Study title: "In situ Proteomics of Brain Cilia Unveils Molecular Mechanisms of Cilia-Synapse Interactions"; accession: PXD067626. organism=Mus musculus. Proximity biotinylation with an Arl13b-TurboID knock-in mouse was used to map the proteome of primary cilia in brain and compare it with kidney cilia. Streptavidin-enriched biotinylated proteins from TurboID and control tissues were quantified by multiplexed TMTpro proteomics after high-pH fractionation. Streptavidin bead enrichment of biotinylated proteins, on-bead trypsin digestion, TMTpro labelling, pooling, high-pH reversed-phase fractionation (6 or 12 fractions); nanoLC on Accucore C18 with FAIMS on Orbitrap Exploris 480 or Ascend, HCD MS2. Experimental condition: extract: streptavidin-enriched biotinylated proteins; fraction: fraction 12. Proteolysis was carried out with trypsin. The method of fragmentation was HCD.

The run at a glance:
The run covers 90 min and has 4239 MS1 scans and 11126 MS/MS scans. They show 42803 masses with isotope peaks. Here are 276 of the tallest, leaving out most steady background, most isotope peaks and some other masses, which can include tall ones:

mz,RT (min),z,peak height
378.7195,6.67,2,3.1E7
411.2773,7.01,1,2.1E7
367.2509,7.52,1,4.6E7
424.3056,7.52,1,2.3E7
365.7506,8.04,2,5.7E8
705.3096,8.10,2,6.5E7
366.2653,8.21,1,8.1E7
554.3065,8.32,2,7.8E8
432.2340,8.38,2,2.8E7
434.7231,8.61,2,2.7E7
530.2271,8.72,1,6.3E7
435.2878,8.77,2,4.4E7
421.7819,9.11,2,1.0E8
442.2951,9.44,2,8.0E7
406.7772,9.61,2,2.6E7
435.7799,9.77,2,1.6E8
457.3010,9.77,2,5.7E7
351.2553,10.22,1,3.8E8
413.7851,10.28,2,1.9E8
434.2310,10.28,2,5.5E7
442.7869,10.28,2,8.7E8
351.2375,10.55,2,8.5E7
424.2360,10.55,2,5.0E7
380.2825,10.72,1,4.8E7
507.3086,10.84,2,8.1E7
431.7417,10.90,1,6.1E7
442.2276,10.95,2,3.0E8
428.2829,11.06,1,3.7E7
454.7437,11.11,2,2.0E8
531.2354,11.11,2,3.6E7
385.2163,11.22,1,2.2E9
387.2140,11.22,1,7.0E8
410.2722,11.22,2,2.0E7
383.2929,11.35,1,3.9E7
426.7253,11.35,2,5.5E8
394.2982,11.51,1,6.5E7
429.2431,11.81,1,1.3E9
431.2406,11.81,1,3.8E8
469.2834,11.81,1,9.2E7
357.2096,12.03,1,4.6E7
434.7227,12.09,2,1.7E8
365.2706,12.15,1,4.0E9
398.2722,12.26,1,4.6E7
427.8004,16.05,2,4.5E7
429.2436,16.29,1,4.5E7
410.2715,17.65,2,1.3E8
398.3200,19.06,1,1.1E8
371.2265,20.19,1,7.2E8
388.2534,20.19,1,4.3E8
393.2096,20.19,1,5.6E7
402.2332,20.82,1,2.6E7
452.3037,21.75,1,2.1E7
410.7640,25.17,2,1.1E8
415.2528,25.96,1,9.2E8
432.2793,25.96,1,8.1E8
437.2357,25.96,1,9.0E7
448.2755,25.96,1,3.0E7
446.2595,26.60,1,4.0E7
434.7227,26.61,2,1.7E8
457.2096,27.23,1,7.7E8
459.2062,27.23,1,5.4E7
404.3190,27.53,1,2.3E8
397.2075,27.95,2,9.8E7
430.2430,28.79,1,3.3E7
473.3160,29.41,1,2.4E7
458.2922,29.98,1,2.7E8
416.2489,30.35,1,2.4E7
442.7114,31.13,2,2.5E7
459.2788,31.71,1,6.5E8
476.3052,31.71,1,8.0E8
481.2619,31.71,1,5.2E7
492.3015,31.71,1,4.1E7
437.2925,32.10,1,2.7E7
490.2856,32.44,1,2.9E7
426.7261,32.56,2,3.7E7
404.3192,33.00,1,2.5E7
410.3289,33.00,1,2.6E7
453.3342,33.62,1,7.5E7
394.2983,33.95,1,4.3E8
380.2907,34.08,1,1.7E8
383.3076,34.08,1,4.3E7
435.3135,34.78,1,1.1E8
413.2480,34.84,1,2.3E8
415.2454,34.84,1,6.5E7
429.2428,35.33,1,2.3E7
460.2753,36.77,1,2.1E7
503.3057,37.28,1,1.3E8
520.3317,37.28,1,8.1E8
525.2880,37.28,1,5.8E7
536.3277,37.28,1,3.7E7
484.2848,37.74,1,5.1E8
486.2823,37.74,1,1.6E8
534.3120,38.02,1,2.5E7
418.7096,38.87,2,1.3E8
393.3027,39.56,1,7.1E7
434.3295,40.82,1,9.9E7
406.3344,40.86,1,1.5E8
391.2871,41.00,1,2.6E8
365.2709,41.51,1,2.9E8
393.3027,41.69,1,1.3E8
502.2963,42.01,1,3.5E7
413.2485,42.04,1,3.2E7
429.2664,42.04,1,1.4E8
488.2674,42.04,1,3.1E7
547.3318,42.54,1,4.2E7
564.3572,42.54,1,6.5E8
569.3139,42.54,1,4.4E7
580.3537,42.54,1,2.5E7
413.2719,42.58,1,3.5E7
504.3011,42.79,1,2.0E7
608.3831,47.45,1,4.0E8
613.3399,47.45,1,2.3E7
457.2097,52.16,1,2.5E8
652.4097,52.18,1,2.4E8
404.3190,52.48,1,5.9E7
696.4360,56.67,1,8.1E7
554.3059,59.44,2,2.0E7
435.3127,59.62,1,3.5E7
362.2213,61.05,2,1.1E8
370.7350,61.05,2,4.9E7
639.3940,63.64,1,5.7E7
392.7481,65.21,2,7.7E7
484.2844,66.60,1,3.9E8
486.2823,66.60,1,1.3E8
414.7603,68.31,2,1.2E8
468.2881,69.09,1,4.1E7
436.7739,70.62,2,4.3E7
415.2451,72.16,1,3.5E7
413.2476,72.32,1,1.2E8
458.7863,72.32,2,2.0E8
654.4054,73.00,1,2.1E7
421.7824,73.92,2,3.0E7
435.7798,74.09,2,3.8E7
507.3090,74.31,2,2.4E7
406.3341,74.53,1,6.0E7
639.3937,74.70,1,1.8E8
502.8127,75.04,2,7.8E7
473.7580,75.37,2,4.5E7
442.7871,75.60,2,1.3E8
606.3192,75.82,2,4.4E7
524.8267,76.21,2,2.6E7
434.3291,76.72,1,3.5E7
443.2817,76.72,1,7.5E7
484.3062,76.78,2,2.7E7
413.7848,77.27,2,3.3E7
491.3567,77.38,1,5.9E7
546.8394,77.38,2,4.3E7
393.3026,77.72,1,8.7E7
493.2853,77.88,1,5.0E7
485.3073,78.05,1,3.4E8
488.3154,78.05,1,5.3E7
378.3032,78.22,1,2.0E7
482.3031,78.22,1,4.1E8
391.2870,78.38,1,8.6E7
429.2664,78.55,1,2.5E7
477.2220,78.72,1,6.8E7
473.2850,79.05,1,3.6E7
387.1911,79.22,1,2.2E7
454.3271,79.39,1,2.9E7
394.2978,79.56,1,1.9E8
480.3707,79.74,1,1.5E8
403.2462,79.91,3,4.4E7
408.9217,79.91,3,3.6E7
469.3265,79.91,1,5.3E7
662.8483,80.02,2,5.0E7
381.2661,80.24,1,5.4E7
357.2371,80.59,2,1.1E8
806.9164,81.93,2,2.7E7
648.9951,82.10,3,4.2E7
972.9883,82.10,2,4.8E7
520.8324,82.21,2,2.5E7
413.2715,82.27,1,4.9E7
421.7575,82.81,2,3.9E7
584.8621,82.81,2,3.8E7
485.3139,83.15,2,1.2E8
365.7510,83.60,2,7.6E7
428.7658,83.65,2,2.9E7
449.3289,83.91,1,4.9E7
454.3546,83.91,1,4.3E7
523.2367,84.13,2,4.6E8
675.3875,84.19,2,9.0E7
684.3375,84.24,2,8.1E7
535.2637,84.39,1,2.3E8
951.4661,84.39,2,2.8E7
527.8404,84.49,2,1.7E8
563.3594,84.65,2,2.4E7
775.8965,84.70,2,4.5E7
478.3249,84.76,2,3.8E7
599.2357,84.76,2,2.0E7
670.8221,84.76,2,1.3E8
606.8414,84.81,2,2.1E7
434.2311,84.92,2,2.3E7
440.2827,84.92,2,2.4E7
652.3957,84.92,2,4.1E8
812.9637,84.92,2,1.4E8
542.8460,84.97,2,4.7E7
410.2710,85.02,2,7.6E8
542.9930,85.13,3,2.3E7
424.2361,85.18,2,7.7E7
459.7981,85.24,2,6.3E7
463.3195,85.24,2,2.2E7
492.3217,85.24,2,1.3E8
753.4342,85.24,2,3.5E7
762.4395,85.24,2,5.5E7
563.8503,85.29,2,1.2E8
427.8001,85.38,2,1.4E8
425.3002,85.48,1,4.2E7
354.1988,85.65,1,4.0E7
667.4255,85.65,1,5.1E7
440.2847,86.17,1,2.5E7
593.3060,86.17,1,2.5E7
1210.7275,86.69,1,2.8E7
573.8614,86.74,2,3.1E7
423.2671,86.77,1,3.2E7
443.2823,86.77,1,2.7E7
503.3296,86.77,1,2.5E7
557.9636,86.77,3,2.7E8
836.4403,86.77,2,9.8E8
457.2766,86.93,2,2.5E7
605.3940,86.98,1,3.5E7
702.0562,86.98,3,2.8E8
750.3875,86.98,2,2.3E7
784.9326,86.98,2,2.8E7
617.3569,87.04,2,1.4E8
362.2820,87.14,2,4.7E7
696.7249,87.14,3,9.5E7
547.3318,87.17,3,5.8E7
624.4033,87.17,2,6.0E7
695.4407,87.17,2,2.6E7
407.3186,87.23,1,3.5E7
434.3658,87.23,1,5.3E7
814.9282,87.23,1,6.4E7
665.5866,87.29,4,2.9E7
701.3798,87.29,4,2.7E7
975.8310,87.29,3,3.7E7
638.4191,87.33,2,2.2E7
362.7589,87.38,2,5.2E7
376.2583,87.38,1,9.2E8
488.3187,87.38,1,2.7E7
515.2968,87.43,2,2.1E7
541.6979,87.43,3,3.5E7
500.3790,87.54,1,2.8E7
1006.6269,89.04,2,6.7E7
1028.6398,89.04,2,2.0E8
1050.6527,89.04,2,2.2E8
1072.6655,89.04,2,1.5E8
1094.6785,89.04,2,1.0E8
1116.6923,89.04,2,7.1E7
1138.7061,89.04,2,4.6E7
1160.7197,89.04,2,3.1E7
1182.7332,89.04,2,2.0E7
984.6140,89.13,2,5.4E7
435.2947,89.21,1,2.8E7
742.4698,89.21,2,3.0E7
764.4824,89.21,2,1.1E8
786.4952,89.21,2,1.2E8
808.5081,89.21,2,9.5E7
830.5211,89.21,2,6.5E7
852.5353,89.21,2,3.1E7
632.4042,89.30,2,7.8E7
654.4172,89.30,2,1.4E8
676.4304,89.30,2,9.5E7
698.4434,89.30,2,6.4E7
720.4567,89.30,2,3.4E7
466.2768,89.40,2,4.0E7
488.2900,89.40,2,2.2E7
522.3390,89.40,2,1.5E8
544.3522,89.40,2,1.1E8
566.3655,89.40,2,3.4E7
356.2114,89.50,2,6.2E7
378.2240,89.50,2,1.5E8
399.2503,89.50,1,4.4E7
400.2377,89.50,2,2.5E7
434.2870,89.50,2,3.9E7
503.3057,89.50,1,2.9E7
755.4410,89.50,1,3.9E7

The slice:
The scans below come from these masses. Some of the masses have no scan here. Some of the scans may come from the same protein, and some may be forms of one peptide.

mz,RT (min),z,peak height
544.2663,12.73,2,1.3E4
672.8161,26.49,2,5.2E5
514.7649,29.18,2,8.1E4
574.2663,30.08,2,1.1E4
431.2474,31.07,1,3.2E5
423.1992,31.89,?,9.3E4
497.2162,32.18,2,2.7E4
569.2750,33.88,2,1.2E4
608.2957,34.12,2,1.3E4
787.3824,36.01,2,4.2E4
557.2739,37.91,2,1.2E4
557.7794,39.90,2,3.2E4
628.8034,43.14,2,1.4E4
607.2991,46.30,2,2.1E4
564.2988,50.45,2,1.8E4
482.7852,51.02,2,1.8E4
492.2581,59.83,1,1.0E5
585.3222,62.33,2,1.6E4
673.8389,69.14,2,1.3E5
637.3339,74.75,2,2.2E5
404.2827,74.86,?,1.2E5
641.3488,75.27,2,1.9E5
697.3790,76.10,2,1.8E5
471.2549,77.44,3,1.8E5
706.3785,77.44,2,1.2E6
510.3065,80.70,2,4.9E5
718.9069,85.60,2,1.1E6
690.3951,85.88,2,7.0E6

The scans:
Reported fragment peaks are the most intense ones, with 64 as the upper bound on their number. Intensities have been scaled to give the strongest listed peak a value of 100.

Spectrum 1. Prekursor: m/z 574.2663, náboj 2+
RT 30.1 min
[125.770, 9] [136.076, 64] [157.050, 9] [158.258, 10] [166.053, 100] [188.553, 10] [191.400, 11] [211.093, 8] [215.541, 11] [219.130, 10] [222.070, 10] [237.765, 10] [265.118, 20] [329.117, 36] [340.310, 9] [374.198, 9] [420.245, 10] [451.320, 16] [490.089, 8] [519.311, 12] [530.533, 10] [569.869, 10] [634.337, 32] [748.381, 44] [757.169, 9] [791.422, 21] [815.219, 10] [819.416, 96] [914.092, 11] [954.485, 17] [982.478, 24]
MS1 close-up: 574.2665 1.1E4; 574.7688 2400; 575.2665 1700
Peaks accounted for:
mz,ion
166.05,y1+ +M(+15.99)
329.12,y2+ +Y
420.25,b1+ +(+304.21)-D
519.31,b2+ +V
634.34,b3+ +D
748.38,b4+ +N
819.42,b5+ +A
982.48,b6+ +Y
265.12,y2-CH4SO+
791.42,a5+
954.49,a6+
136.08,Imm-Y
Best candidate: (+304.21)-DVDNAYM(+15.99)
Probability correct: 0.99
Protein: Keratin, type II cytoskeletal 2 epidermal (KRT2, P35908, Homo sapiens) (or a close relative), a common contaminant

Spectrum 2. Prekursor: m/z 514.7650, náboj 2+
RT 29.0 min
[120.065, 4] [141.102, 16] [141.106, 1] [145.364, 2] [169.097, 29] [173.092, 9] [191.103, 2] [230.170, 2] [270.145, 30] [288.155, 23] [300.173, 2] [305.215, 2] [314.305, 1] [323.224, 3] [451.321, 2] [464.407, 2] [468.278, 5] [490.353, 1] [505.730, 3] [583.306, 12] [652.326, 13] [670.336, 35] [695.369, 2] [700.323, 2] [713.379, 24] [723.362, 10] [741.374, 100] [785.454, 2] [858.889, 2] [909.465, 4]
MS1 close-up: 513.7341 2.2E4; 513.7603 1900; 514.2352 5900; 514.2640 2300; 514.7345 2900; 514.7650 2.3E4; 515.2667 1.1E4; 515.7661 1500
Peaks accounted for:
mz,ion
120.07,y1+ +T
191.10,y2+ +A
288.16,y3+ +P
468.28,b1+ +(+304.21)-Y
583.31,b2+ +D
670.34,b3+ +S
741.37,b4+ +A
909.47,b6+ +PA
173.09,y2-H2O+
270.15,y3-H2O+
652.33,b3-H2O+
723.36,b4-H2O+
713.38,a4+
141.10,internal AP-CO
169.10,internal AP
305.22,tag ion
Best candidate: (+304.21)-YDSAPAT
Probability correct: 0.99
Protein: Streptavidin (P22629, Streptomyces avidinii), a common contaminant

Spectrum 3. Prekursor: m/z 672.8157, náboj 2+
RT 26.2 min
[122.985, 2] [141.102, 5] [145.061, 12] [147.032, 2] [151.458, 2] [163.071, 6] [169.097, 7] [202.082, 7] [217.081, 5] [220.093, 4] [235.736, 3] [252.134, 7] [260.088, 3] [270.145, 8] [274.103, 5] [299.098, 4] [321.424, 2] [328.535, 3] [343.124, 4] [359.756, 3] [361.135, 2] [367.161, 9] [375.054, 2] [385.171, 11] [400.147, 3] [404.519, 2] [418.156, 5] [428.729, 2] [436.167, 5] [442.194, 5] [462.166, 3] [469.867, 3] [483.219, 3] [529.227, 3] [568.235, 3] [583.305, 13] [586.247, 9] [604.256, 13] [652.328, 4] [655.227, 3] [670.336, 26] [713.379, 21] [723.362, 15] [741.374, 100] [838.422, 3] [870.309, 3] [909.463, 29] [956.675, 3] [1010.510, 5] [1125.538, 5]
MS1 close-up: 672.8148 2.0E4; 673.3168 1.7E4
Against scan 2, this peptide measures about 316.10 Da heavier. Shared peaks include that scan's b2+, b3+, b4+ and b6+. Moved by the same mass: scan 2's y1+ to 436.17 (y5+ here), y3+ to 604.26 (y7+ here).
Peaks accounted for:
mz,ion
163.07,y2+ +SG
220.09,y3+ +G
436.17,y5+ +TD
604.26,y7+ +PA
583.31,b2+ +(+304.21)-YD
670.34,b3+ +S
741.37,b4+ +A
838.42,b5+ +P
909.46,b6+ +A
1010.51,b7+ +T
1125.54,b8+ +D
145.06,y2-H2O+
202.08,y3-H2O+
418.16,y5-H2O+
586.25,y7-H2O+
652.33,b3-H2O+
723.36,b4-H2O+
713.38,a4+
141.10,internal AP-CO
169.10,internal AP
217.08,internal TD
252.13,internal PAT-H2O
260.09,internal DGS
270.15,internal PAT
274.10,internal DSA
361.14,internal TDGS
385.17,internal PATD
442.19,internal PATDG
529.23,internal PATDGS
Best candidate: (+304.21)-YDSAPATDGSG
Probability correct: 0.99
Protein: Streptavidin (P22629, Streptomyces avidinii), a common contaminant

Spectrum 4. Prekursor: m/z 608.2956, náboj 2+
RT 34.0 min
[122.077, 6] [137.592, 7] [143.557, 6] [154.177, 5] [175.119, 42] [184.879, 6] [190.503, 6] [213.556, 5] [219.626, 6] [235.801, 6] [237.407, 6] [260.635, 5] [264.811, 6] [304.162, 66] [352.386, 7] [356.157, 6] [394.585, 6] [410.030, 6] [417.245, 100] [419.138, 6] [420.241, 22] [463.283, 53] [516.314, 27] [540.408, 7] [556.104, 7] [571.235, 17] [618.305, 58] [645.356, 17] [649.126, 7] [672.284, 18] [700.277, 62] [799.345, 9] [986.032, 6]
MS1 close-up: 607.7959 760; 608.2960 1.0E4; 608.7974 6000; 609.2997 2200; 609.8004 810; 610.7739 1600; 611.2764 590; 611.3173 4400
Peaks accounted for:
mz,ion
175.12,y1+ +R
304.16,y2+ +E
417.25,y3+ +I
516.31,y4+ +V
645.36,y5+ +E
420.24,b1+ +(+304.21)-D
571.24,b2+ +C(+47.98)
700.28,b3+ +E
799.35,b4+ +V
672.28,a3+
Best candidate: (+304.21)-DC(+47.98)EVIER
Probability correct: 0.90
Protein: Dynamin-1-like protein (Dnm1l, Q8K1M6)

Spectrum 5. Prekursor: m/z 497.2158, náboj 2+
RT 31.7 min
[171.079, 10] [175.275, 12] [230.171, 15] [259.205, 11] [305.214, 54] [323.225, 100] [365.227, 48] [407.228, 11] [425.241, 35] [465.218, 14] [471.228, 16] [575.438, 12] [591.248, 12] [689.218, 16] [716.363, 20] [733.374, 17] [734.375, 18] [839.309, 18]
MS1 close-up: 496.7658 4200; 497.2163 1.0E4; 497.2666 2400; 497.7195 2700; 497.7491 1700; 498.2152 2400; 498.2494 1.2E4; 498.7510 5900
Peaks accounted for: -
Best candidate: none found

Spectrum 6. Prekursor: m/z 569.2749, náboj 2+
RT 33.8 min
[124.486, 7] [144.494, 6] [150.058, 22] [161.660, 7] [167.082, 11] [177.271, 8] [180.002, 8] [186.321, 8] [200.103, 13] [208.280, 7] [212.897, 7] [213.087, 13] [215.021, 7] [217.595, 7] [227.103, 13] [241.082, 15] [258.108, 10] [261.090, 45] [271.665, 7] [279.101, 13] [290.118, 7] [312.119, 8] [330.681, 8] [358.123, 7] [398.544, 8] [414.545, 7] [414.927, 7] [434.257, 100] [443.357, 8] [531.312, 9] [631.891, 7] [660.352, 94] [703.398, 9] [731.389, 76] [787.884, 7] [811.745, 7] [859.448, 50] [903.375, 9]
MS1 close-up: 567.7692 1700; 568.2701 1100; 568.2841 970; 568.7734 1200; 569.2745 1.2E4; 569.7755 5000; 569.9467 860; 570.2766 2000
Peaks accounted for:
mz,ion
150.06,y1+ +M
279.10,y2+ +E
434.26,b1+ +(+304.21)-E
531.31,b2+ +P
660.35,b3+ +E
731.39,b4+ +A
859.45,b5+ +Q
261.09,y2-H2O+
703.40,a4+
200.10,internal AQ
227.10,internal PE
258.11,internal QE
Best candidate: (+304.21)-EPEAQEM
Probability correct: 0.99
Protein: Septin-9 (Septin9, Q80UG5)

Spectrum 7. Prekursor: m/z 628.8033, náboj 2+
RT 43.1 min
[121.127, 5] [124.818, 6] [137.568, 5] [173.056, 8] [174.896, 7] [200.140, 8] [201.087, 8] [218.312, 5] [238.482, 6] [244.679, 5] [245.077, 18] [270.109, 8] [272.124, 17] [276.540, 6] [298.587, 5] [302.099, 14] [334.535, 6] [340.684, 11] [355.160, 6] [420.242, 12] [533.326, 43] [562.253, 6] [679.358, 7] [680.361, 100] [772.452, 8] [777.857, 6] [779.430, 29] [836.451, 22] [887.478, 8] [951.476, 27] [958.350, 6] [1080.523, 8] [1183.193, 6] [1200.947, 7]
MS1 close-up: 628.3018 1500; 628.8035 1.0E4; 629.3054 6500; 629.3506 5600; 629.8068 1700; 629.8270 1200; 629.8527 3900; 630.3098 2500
Peaks accounted for:
mz,ion
420.24,b1+ +(+304.21)-D
533.33,b2+ +L
680.36,b3+ +M(+15.99)
779.43,b4+ +V
836.45,b5+ +G
951.48,b6+ +D
1080.52,b7+ +E
772.45,b5-CH4SO+
887.48,b6-CH4SO+
173.06,internal GD
201.09,internal EA
245.08,internal DE
272.12,internal VGD
302.10,internal GDE
Best candidate: (+304.21)-DLM(+15.99)VGDEAS
Probability correct: 0.99
Protein: Actin-related protein 2 (Actr2, P61161)

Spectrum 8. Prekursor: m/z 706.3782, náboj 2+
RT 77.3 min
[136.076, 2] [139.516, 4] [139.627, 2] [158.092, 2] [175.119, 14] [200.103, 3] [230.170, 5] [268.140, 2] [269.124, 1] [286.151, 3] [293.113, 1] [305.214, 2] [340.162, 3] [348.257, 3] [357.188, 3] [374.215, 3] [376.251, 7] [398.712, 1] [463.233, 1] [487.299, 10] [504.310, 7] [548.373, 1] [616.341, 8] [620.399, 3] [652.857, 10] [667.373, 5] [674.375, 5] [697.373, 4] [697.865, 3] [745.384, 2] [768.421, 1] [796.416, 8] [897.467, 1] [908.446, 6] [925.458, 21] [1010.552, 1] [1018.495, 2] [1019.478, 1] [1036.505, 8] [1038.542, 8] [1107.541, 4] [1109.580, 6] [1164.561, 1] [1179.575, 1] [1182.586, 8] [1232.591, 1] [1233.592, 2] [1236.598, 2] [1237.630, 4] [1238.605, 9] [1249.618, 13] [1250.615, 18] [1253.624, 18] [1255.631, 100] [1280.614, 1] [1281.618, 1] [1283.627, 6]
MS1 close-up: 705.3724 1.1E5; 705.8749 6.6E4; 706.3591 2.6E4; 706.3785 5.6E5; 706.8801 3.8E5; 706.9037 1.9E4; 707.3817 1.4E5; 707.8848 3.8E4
Peaks accounted for:
mz,ion
175.12,y1+ +R
374.22,y3+ +AQ
487.30,y4+ +I
616.34,y5+ +E
745.38,y6+ +E
908.45,y7+ +Y
1036.51,y8+ +Q
376.25,b1+ +(+304.21)-A
504.31,b2+ +Q
667.37,b3+ +Y
796.42,b4+ +E
925.46,b5+ +E
1038.54,b6+ +I
1109.58,b7+ +A
1237.63,b8+ +Q
158.09,y1-NH3+
286.15,y2-NH3+
357.19,y3-NH3+
1018.50,y8-H2O+
1019.48,y8-NH3+
348.26,a1+
768.42,a4+
897.47,a5+
1010.55,a6+
697.37,parent-H2O++
697.87,parent-NH3++
136.08,Imm-Y
305.21,tag ion
Best candidate: (+304.21)-AQYEEIAQR
Probability correct: 0.99
Protein: Keratin, type II cytoskeletal 2 epidermal (KRT2, P35908, Homo sapiens) (or a close relative), a common contaminant

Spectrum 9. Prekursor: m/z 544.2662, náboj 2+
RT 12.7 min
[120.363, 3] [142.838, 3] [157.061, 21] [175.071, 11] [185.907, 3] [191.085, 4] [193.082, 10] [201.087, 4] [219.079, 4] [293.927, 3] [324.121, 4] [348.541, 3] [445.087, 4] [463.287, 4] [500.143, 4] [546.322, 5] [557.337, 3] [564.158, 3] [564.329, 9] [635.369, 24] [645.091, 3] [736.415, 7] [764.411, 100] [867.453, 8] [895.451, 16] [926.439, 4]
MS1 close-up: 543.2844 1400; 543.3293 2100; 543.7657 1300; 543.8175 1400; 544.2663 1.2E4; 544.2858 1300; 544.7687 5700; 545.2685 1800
Peaks accounted for:
mz,ion
193.08,y2+ +SS
324.12,y3+ +M
463.29,b2+ +(+304.21)-TG
564.33,b3+ +T
635.37,b4+ +A
764.41,b5+ +E
895.45,b6+ +M
175.07,y2-H2O+
546.32,b3-H2O+
736.42,a5+
867.45,a6+
191.09,internal MS-CO
201.09,internal AE
219.08,internal MS
Best candidate: (+304.21)-TGTAEMSS
Probability correct: 0.99
Protein: ATP synthase F(1) complex subunit alpha, mitochondrial (Atp5f1a, Q03265)

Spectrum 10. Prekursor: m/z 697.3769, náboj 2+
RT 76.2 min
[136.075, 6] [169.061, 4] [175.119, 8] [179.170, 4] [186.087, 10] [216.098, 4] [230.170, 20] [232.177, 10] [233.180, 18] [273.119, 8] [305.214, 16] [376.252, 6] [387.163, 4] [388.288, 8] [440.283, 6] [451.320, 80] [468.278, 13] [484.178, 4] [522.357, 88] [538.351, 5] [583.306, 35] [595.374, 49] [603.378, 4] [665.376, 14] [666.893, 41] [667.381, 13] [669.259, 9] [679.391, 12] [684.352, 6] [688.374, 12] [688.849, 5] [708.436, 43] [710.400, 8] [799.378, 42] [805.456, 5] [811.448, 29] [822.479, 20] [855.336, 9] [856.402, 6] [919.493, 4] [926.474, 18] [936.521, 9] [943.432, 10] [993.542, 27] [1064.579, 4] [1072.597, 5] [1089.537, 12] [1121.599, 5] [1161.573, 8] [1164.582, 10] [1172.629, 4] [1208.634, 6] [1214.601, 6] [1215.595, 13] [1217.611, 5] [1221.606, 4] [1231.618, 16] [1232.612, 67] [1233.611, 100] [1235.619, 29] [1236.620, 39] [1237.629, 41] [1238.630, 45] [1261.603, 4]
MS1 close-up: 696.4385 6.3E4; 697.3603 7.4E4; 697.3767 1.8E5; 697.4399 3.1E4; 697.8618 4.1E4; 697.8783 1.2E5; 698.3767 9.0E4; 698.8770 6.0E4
Peaks accounted for:
mz,ion
451.32,y1+ +K(+304.21)
538.35,y2+ +S
595.37,y3+ +G
710.40,y4+ +D
811.45,y5+ +T
926.47,y6+ +D
468.28,b1+ +(+304.21)-Y
583.31,b2+ +D
684.35,b3+ +T
799.38,b4+ +D
856.40,b5+ +G
943.43,b6+ +S
440.28,a1+
688.37,parent-H2O++
136.08,Imm-Y
305.21,tag ion
Best candidate: (+304.21)-YDTDGSK(+304.21)
Probability correct: 0.99
Protein: Actin-related protein 3 (Actr3, Q99JY9)

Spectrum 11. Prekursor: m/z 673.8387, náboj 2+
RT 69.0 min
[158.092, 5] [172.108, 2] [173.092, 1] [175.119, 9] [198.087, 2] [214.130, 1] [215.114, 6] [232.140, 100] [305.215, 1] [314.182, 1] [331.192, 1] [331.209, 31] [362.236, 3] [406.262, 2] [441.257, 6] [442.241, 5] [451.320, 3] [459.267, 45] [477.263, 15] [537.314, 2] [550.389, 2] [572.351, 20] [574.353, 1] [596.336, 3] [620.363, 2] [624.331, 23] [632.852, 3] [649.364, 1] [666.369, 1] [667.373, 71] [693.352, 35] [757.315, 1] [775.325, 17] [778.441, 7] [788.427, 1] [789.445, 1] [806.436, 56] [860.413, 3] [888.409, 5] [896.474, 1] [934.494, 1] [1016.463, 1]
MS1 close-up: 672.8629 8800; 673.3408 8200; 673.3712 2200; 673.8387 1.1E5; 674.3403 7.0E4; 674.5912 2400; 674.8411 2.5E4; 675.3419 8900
Peaks accounted for:
mz,ion
175.12,y1+ +R
232.14,y2+ +G
331.21,y3+ +V
459.27,y4+ +Q
572.35,y5+ +I
362.24,b1+ +(+304.21)-G
477.26,b2+ +D
624.33,b3+ +F
775.33,b4+ +C(+47.98)
888.41,b5+ +I
1016.46,b6+ +Q
158.09,y1-NH3+
214.13,y2-H2O+
215.11,y2-NH3+
314.18,y3-NH3+
441.26,y4-H2O+
442.24,y4-NH3+
757.32,b4-H2O+
596.34,a3+
860.41,a5+
305.22,tag ion
Best candidate: (+304.21)-GDFC(+47.98)IQVGR
Probability correct: 0.90
Protein: Nucleoside diphosphate kinase (Nme1nme2, E9PZF0) (or a close relative)

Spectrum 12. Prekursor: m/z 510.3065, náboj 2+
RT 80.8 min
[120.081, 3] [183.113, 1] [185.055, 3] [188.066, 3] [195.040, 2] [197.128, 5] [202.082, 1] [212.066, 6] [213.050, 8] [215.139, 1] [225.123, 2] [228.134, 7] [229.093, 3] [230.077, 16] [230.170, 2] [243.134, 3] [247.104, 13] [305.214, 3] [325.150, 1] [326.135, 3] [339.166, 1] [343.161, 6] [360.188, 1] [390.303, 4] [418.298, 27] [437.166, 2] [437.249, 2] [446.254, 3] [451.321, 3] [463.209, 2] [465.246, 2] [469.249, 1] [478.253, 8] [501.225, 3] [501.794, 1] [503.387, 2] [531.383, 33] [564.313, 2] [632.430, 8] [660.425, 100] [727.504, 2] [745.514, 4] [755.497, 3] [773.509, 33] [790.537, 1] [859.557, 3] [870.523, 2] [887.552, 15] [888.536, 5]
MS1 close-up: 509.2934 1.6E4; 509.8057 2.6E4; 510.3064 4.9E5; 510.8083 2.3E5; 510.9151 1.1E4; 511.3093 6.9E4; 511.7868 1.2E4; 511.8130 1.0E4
Peaks accounted for:
mz,ion
247.10,y3+ +NGG
360.19,y4+ +I
418.30,b1+ +(+304.21)-L
531.38,b2+ +I
660.43,b3+ +E
773.51,b4+ +I
887.55,b5+ +N
229.09,y3-H2O+
230.08,y3-NH3+
343.16,y4-NH3+
755.50,b4-H2O+
870.52,b5-NH3+
390.30,a1+
503.39,a2+
632.43,a3+
745.51,a4+
859.56,a5+
501.79,parent-NH3++
215.14,internal IE-CO
225.12,internal IE-H2O
228.13,internal IN
243.13,internal IE
305.21,tag ion
Best candidate: (+304.21)-LIEINGG
Probability correct: 0.50
Lower-ranked matches: (+304.21)-IIELNGG - 0.50
I/L variants: identical fragment masses.
Protein: A-kinase anchor protein 9 (Akap9, Q70FJ1) (or a close relative)

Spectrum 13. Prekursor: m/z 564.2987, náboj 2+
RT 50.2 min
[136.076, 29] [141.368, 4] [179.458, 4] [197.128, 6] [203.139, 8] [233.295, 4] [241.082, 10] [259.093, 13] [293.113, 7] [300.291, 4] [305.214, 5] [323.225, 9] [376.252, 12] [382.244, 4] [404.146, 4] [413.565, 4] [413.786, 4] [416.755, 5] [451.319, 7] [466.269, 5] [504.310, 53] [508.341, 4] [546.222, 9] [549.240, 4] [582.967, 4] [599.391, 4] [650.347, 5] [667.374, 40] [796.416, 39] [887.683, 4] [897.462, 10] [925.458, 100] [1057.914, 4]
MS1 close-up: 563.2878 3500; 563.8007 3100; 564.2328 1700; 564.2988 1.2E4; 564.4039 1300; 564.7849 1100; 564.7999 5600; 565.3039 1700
Compared with scan 8, this peptide measures about 284.16 Da lighter. The peaks in common include that scan's b1+, b2+, b3+, b4+ and b5+. Moved by the same mass: that scan's y4+ to 203.14 (y2+ here).
Peaks accounted for:
mz,ion
203.14,y2+ +IA
376.25,b1+ +(+304.21)-A
504.31,b2+ +Q
667.37,b3+ +Y
796.42,b4+ +E
925.46,b5+ +E
650.35,b3-NH3+
897.46,a5+
241.08,internal EE-H2O
259.09,internal EE
293.11,internal YE
136.08,Imm-Y
305.21,tag ion
Best candidate: (+304.21)-AQYEEIA
Probability correct: 0.80
Lower-ranked matches: (+304.21)-AQYEELA - 0.10
I/L variants: identical fragment masses.
Protein: Keratin, type II cytoskeletal 2 epidermal (KRT2, P35908, Homo sapiens) (or a close relative), a common contaminant

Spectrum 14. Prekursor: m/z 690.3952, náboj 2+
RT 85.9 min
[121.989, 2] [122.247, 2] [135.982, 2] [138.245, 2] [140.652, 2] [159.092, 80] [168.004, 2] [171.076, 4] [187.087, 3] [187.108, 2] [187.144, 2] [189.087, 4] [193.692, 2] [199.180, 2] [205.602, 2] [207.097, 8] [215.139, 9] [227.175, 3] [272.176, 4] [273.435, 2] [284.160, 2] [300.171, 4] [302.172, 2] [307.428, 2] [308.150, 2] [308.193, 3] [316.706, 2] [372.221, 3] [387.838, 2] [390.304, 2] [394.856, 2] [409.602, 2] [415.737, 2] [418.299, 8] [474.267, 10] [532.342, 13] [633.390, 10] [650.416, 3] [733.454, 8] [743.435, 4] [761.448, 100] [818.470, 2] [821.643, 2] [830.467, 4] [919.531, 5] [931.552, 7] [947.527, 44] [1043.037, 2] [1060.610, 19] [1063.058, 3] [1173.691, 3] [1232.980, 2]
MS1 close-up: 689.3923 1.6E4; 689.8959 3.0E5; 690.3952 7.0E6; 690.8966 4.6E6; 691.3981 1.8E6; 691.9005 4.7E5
Peaks accounted for:
mz,ion
207.10,y2+ +TS
418.30,b1+ +(+304.21)-I
532.34,b2+ +N
633.39,b3+ +T
761.45,b4+ +Q
947.53,b5+ +W
1060.61,b6+ +L
1173.69,b7+ +L
189.09,y2-H2O+
302.17,y3-H2O+
743.44,b4-H2O+
390.30,a1+
733.45,a4+
919.53,a5+
187.14,internal LT-CO
199.18,internal LL-CO
215.14,internal LT
227.18,internal LL
272.18,internal WL-CO
300.17,internal WL
159.09,Imm-W
Best candidate: (+304.21)-INTQWLLTS
Probability correct: 0.99
Protein: Streptavidin (P22629, Streptomyces avidinii), a common contaminant

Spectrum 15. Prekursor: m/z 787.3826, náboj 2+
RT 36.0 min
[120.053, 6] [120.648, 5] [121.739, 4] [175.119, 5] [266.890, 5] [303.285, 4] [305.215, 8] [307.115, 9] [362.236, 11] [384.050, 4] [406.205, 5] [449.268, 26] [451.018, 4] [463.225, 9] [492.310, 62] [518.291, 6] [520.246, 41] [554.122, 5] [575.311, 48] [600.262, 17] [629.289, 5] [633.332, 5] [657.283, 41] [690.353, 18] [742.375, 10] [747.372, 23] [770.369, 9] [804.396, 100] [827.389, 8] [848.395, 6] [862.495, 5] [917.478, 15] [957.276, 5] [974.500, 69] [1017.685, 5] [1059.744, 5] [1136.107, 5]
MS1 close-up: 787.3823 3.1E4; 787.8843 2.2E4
Peaks accounted for:
mz,ion
175.12,y1+ +R
406.21,y4+ +GSS
463.23,y5+ +G
520.25,y6+ +G
633.33,y7+ +I
690.35,y8+ +G
747.37,y9+ +G
804.40,y10+ +G
917.48,y11+ +I
974.50,y12+ +G
362.24,b1+ +(+304.21)-G
449.27,b2+ +S
600.26,b3+ +C(+47.98)
657.28,b4+ +G
770.37,b5+ +I
827.39,b6+ +G
629.29,a4+
742.38,a5+
305.22,tag ion
Best candidate: (+304.21)-GSC(+47.98)GIGGGIGGGSSR
Probability correct: 0.90
Protein: Keratin, type I cytoskeletal 14 (KRT14, P02533, Homo sapiens) (or a close relative), a common contaminant

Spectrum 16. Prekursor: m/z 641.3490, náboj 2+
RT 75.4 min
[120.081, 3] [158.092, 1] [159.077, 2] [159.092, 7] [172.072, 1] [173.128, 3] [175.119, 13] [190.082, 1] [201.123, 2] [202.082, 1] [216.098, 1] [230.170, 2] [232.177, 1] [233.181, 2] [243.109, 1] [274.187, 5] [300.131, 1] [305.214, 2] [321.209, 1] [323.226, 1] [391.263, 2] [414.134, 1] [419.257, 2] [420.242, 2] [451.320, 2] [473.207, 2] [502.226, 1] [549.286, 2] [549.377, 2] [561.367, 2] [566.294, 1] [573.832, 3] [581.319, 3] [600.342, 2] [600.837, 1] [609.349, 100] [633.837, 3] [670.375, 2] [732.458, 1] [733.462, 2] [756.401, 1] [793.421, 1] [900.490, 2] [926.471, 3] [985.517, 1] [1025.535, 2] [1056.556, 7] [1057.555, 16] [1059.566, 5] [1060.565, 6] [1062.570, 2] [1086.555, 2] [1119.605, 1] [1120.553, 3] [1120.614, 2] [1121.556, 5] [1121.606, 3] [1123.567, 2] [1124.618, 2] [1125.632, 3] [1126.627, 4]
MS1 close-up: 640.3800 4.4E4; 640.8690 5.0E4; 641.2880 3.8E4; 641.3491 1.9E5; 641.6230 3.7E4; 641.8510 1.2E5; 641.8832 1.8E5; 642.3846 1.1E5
Peaks accounted for:
mz,ion
175.12,y1+ +R
419.26,b1+ +(+304.21)-N
566.29,b2+ +M(+15.99)
793.42,b4+ +IN
158.09,y1-NH3+
391.26,a1+
609.35,parent-CH4SO++
305.21,tag ion
Best candidate: (+304.21)-NM(+15.99)ININSR
Probability correct: 0.90
Protein: Arginine--tRNA ligase, cytoplasmic (Rars1, Q9D0I9)

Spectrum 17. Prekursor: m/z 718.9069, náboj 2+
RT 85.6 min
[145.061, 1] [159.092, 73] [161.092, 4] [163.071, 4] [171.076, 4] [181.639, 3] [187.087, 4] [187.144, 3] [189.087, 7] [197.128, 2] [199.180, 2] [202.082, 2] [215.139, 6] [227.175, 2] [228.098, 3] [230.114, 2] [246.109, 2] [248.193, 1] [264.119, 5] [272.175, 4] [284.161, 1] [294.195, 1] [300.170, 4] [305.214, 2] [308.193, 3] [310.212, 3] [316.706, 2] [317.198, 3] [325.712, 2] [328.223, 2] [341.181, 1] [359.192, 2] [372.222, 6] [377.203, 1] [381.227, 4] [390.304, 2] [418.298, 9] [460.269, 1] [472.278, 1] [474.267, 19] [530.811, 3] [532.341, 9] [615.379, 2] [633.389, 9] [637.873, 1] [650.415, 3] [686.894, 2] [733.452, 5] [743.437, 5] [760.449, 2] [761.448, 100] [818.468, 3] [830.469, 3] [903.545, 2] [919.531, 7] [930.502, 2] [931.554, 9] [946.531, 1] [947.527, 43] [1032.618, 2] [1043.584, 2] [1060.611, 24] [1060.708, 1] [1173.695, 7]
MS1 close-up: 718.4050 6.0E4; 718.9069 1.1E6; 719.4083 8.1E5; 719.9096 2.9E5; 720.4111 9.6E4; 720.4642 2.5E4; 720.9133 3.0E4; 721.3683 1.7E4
Relative to scan 14, this peptide measures about 57.02 Da heavier. The peaks in common include that scan's b1+, b2+, b3+, b4+, b5+, b6+ and b7+. Moved by the same mass: scan 14's y2+ to 264.12 (y3+ here).
Peaks accounted for:
mz,ion
163.07,y2+ +SG
264.12,y3+ +T
377.20,y4+ +L
418.30,b1+ +(+304.21)-I
532.34,b2+ +N
633.39,b3+ +T
761.45,b4+ +Q
947.53,b5+ +W
1060.61,b6+ +L
1173.70,b7+ +L
145.06,y2-H2O+
246.11,y3-H2O+
359.19,y4-H2O+
472.28,y5-H2O+
615.38,b3-H2O+
743.44,b4-H2O+
930.50,b5-NH3+
1043.58,b6-NH3+
390.30,a1+
733.45,a4+
919.53,a5+
1032.62,a6+
161.09,internal TS-CO
171.08,internal TS-H2O
187.14,internal LT-CO
189.09,internal TS
197.13,internal LT-H2O
199.18,internal LL-CO
215.14,internal LT
227.18,internal LL
230.11,internal TQ
272.18,internal WL-CO
300.17,internal WL
310.21,internal LLT-H2O
328.22,internal LLT
159.09,Imm-W
305.21,tag ion
Best candidate: (+304.21)-INTQWLLTSG
Probability correct: 0.99
Protein: Streptavidin (P22629, Streptomyces avidinii), a common contaminant

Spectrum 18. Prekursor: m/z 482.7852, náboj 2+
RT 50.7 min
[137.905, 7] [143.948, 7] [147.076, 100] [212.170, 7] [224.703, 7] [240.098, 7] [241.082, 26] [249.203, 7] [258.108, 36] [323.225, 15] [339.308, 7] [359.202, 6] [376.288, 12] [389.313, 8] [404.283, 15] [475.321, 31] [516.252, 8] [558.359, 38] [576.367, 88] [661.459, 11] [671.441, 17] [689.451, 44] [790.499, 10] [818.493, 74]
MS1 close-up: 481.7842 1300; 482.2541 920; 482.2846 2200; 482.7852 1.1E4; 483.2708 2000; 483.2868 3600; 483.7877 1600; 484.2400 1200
Peaks accounted for: -
Best candidate: unknown

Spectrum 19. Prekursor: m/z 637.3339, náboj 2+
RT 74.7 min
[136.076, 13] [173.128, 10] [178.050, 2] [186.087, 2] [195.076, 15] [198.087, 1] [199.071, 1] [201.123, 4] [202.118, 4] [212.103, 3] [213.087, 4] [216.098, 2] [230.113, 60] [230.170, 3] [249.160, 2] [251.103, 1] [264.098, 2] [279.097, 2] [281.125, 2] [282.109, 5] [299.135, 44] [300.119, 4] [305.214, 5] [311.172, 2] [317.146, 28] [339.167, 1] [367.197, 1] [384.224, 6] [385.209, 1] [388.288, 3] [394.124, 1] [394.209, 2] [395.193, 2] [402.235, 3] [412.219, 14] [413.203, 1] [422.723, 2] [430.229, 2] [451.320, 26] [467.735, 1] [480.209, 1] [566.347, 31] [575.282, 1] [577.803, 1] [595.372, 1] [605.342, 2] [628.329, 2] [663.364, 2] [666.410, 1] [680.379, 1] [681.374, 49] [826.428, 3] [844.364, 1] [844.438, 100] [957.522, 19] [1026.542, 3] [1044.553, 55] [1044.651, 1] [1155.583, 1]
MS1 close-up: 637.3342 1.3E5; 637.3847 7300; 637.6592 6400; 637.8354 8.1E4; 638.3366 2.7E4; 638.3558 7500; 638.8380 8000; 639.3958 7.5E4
Peaks accounted for:
mz,ion
451.32,y1+ +K(+304.21)
566.35,y2+ +D
681.37,y3+ +D
844.44,y4+ +Y
422.72,y4++
957.52,y5+ +I
1044.55,y6+ +S
230.11,b2+ +TQ
317.15,b3+ +S
430.23,b4+ +I
663.36,y3-H2O+
826.43,y4-H2O+
1026.54,y6-H2O+
1155.58,y7-NH3+
577.80,y7-H2O++
212.10,b2-H2O+
213.09,b2-NH3+
299.14,b3-H2O+
300.12,b3-NH3+
412.22,b4-H2O+
413.20,b4-NH3+
575.28,b5-H2O+
202.12,a2+
402.24,a4+
628.33,parent-H2O++
173.13,internal SI-CO
198.09,internal QS-H2O
201.12,internal SI
216.10,internal QS
251.10,internal YD-CO
279.10,internal YD
394.12,internal YDD
136.08,Imm-Y
305.21,tag ion
Best candidate: TQSIYDDK(+304.21)
Probability correct: 0.99
Protein: Excitatory amino acid transporter 2 (Slc1a2, P43006)

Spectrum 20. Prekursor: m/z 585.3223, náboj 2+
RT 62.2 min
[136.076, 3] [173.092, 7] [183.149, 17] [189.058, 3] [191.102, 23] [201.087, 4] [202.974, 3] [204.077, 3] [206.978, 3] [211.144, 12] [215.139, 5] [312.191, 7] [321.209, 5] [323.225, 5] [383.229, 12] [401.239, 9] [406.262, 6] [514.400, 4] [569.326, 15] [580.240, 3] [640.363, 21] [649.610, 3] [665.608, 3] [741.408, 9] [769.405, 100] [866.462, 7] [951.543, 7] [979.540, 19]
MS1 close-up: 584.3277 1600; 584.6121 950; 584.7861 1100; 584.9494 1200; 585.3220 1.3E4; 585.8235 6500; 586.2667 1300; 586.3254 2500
Peaks accounted for:
mz,ion
191.10,y2+ +TA
401.24,y4+ +PL
406.26,b1+ +(+304.21)-T
569.33,b2+ +Y
640.36,b3+ +A
769.41,b4+ +E
866.46,b5+ +P
979.54,b6+ +L
173.09,y2-H2O+
383.23,y4-H2O+
741.41,a4+
951.54,a6+
183.15,internal PL-CO
201.09,internal AE
211.14,internal PL
215.14,internal LT
312.19,internal PLT
136.08,Imm-Y
Best candidate: (+304.21)-TYAEPLTA
Probability correct: 0.99
Protein: Cytoplasmic dynein 1 heavy chain 1 (Dync1h1, Q9JHU4)

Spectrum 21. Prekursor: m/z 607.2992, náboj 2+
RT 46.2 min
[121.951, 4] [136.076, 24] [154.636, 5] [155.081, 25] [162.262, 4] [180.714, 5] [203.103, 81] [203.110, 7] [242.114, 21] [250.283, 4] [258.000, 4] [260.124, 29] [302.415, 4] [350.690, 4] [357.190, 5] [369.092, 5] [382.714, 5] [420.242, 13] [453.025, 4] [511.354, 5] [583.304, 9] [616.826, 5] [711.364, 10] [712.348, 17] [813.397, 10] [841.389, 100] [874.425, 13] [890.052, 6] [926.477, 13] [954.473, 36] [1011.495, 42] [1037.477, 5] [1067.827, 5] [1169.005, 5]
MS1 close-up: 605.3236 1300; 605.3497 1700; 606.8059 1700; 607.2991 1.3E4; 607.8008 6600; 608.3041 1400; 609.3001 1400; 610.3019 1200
Peaks accounted for:
mz,ion
203.10,y2+ +PS
260.12,y3+ +G
420.24,b1+ +(+304.21)-D
583.30,b2+ +Y
712.35,b3+ +E
841.39,b4+ +E
954.47,b5+ +I
1011.50,b6+ +G
242.11,y3-H2O+
813.40,a4+
926.48,a5+
155.08,internal GP
136.08,Imm-Y
Best candidate: (+304.21)-DYEEIGPS
Probability correct: 0.99
Protein: Actin-related protein 3 (Actr3, Q99JY9)

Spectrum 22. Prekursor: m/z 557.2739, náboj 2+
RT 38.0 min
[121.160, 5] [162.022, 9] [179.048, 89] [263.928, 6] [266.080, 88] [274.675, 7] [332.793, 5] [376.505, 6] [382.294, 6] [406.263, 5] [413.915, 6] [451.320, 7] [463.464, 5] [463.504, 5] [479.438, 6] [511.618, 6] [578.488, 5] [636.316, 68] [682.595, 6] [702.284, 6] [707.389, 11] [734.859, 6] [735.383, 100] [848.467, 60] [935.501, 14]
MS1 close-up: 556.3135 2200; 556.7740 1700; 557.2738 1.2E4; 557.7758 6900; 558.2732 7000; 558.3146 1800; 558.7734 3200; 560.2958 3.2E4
Peaks accounted for:
mz,ion
179.05,y1+ +C(+57.02)
266.08,y2+ +S
406.26,b1+ +(+304.21)-T
636.32,b3+ +DD
735.38,b4+ +V
848.47,b5+ +I
935.50,b6+ +S
707.39,a4+
Best candidate: (+304.21)-TDDVISC(+57.02)
Probability correct: 0.98
Protein: Ryanodine receptor 2 (Ryr2, E9Q401)

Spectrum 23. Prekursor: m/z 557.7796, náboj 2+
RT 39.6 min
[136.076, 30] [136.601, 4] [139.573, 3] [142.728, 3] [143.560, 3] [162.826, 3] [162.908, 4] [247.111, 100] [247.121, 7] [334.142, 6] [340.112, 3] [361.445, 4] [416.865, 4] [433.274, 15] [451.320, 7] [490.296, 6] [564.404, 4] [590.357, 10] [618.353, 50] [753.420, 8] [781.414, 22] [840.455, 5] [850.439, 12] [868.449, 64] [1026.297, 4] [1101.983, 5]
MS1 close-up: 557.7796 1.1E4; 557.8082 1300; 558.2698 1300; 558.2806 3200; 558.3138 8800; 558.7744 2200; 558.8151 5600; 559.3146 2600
Peaks accounted for:
mz,ion
247.11,y2+ +PM
334.14,y3+ +S
433.27,b1+ +(+304.21)-Q
490.30,b2+ +G
618.35,b3+ +Q
781.41,b4+ +Y
868.45,b5+ +S
850.44,b5-H2O+
590.36,a3+
753.42,a4+
840.46,a5+
136.08,Imm-Y
Best candidate: (+304.21)-QGQYSPM
Probability correct: 0.95
Protein: ATP synthase F(1) complex subunit alpha, mitochondrial (Atp5f1a, Q03265)

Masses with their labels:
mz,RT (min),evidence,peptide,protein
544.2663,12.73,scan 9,(+304.21)-TGTAEMSS,Atp5f1a
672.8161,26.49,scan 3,(+304.21)-YDSAPATDGSG,"Streptavidin (P22629) of Streptomyces avidinii, a contaminant"
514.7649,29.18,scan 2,(+304.21)-YDSAPAT,"Streptavidin (P22629) of Streptomyces avidinii, a contaminant"
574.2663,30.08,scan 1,(+304.21)-DVDNAYM(+15.99),"KRT2 of Homo sapiens (or a close relative), a contaminant"
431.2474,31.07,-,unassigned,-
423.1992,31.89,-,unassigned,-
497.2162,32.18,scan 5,unassigned,-
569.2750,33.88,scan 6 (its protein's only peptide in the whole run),(+304.21)-EPEAQEM,Septin9 (rests on one peptide)
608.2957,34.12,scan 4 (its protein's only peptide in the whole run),(+304.21)-DC(+47.98)EVIER,Dnm1l (rests on one peptide)
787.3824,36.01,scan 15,(+304.21)-GSC(+47.98)GIGGGIGGGSSR,"KRT14 of Homo sapiens (or a close relative), a contaminant"
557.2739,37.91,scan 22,(+304.21)-TDDVISC(+57.02),Ryr2
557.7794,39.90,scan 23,(+304.21)-QGQYSPM,Atp5f1a
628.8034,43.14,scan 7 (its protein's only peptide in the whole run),(+304.21)-DLM(+15.99)VGDEAS,Actr2 (rests on one peptide)
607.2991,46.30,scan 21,(+304.21)-DYEEIGPS,Actr3
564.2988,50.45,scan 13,(+304.21)-AQYEEIA (I or L uncertain),"KRT2 of Homo sapiens (or a close relative), a contaminant"
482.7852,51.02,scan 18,unassigned,-
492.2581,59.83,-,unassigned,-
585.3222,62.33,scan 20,(+304.21)-TYAEPLTA,Dync1h1
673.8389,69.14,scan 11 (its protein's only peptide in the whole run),(+304.21)-GDFC(+47.98)IQVGR,Nme1nme2 (or a close relative) (rests on one peptide)
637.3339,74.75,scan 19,TQSIYDDK(+304.21),Slc1a2
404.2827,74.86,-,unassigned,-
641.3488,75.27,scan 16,(+304.21)-NM(+15.99)ININSR,Rars1
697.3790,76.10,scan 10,(+304.21)-YDTDGSK(+304.21),Actr3
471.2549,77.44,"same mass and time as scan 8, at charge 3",(+304.21)-AQYEEIAQR,"KRT2 of Homo sapiens (or a close relative), a contaminant"
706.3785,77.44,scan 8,(+304.21)-AQYEEIAQR,"KRT2 of Homo sapiens (or a close relative), a contaminant"
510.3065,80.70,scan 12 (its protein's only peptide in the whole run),(+304.21)-LIEINGG (I or L uncertain),Akap9 (or a close relative) (rests on one peptide)
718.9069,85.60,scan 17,(+304.21)-INTQWLLTSG,"Streptavidin (P22629) of Streptomyces avidinii, a contaminant"
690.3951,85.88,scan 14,(+304.21)-INTQWLLTS,"Streptavidin (P22629) of Streptomyces avidinii, a contaminant"

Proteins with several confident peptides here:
- Scans 1, 8 and 13: 3 peptides of Keratin, type II cytoskeletal 2 epidermal (KRT2, P35908, Homo sapiens), a common contaminant. These scans cover residues 288-294 and 354-362 of its 639 residues. 1 of the peptides could also come from a close relative.
- Scans 2, 3, 14 and 17: 4 peptides of Streptavidin (P22629, Streptomyces avidinii), a common contaminant. These scans cover residues 84-94 and 128-137 of its 183 residues.
- Scans 9 and 23: 2 peptides of ATP synthase F(1) complex subunit alpha, mitochondrial (Atp5f1a, Q03265). These scans cover residues 46-53 and 473-479 of its 553 residues.
- Scans 10 and 21: 2 peptides of Actin-related protein 3 (Actr3, Q99JY9). These scans cover residues 245-251 and 399-406 of its 418 residues.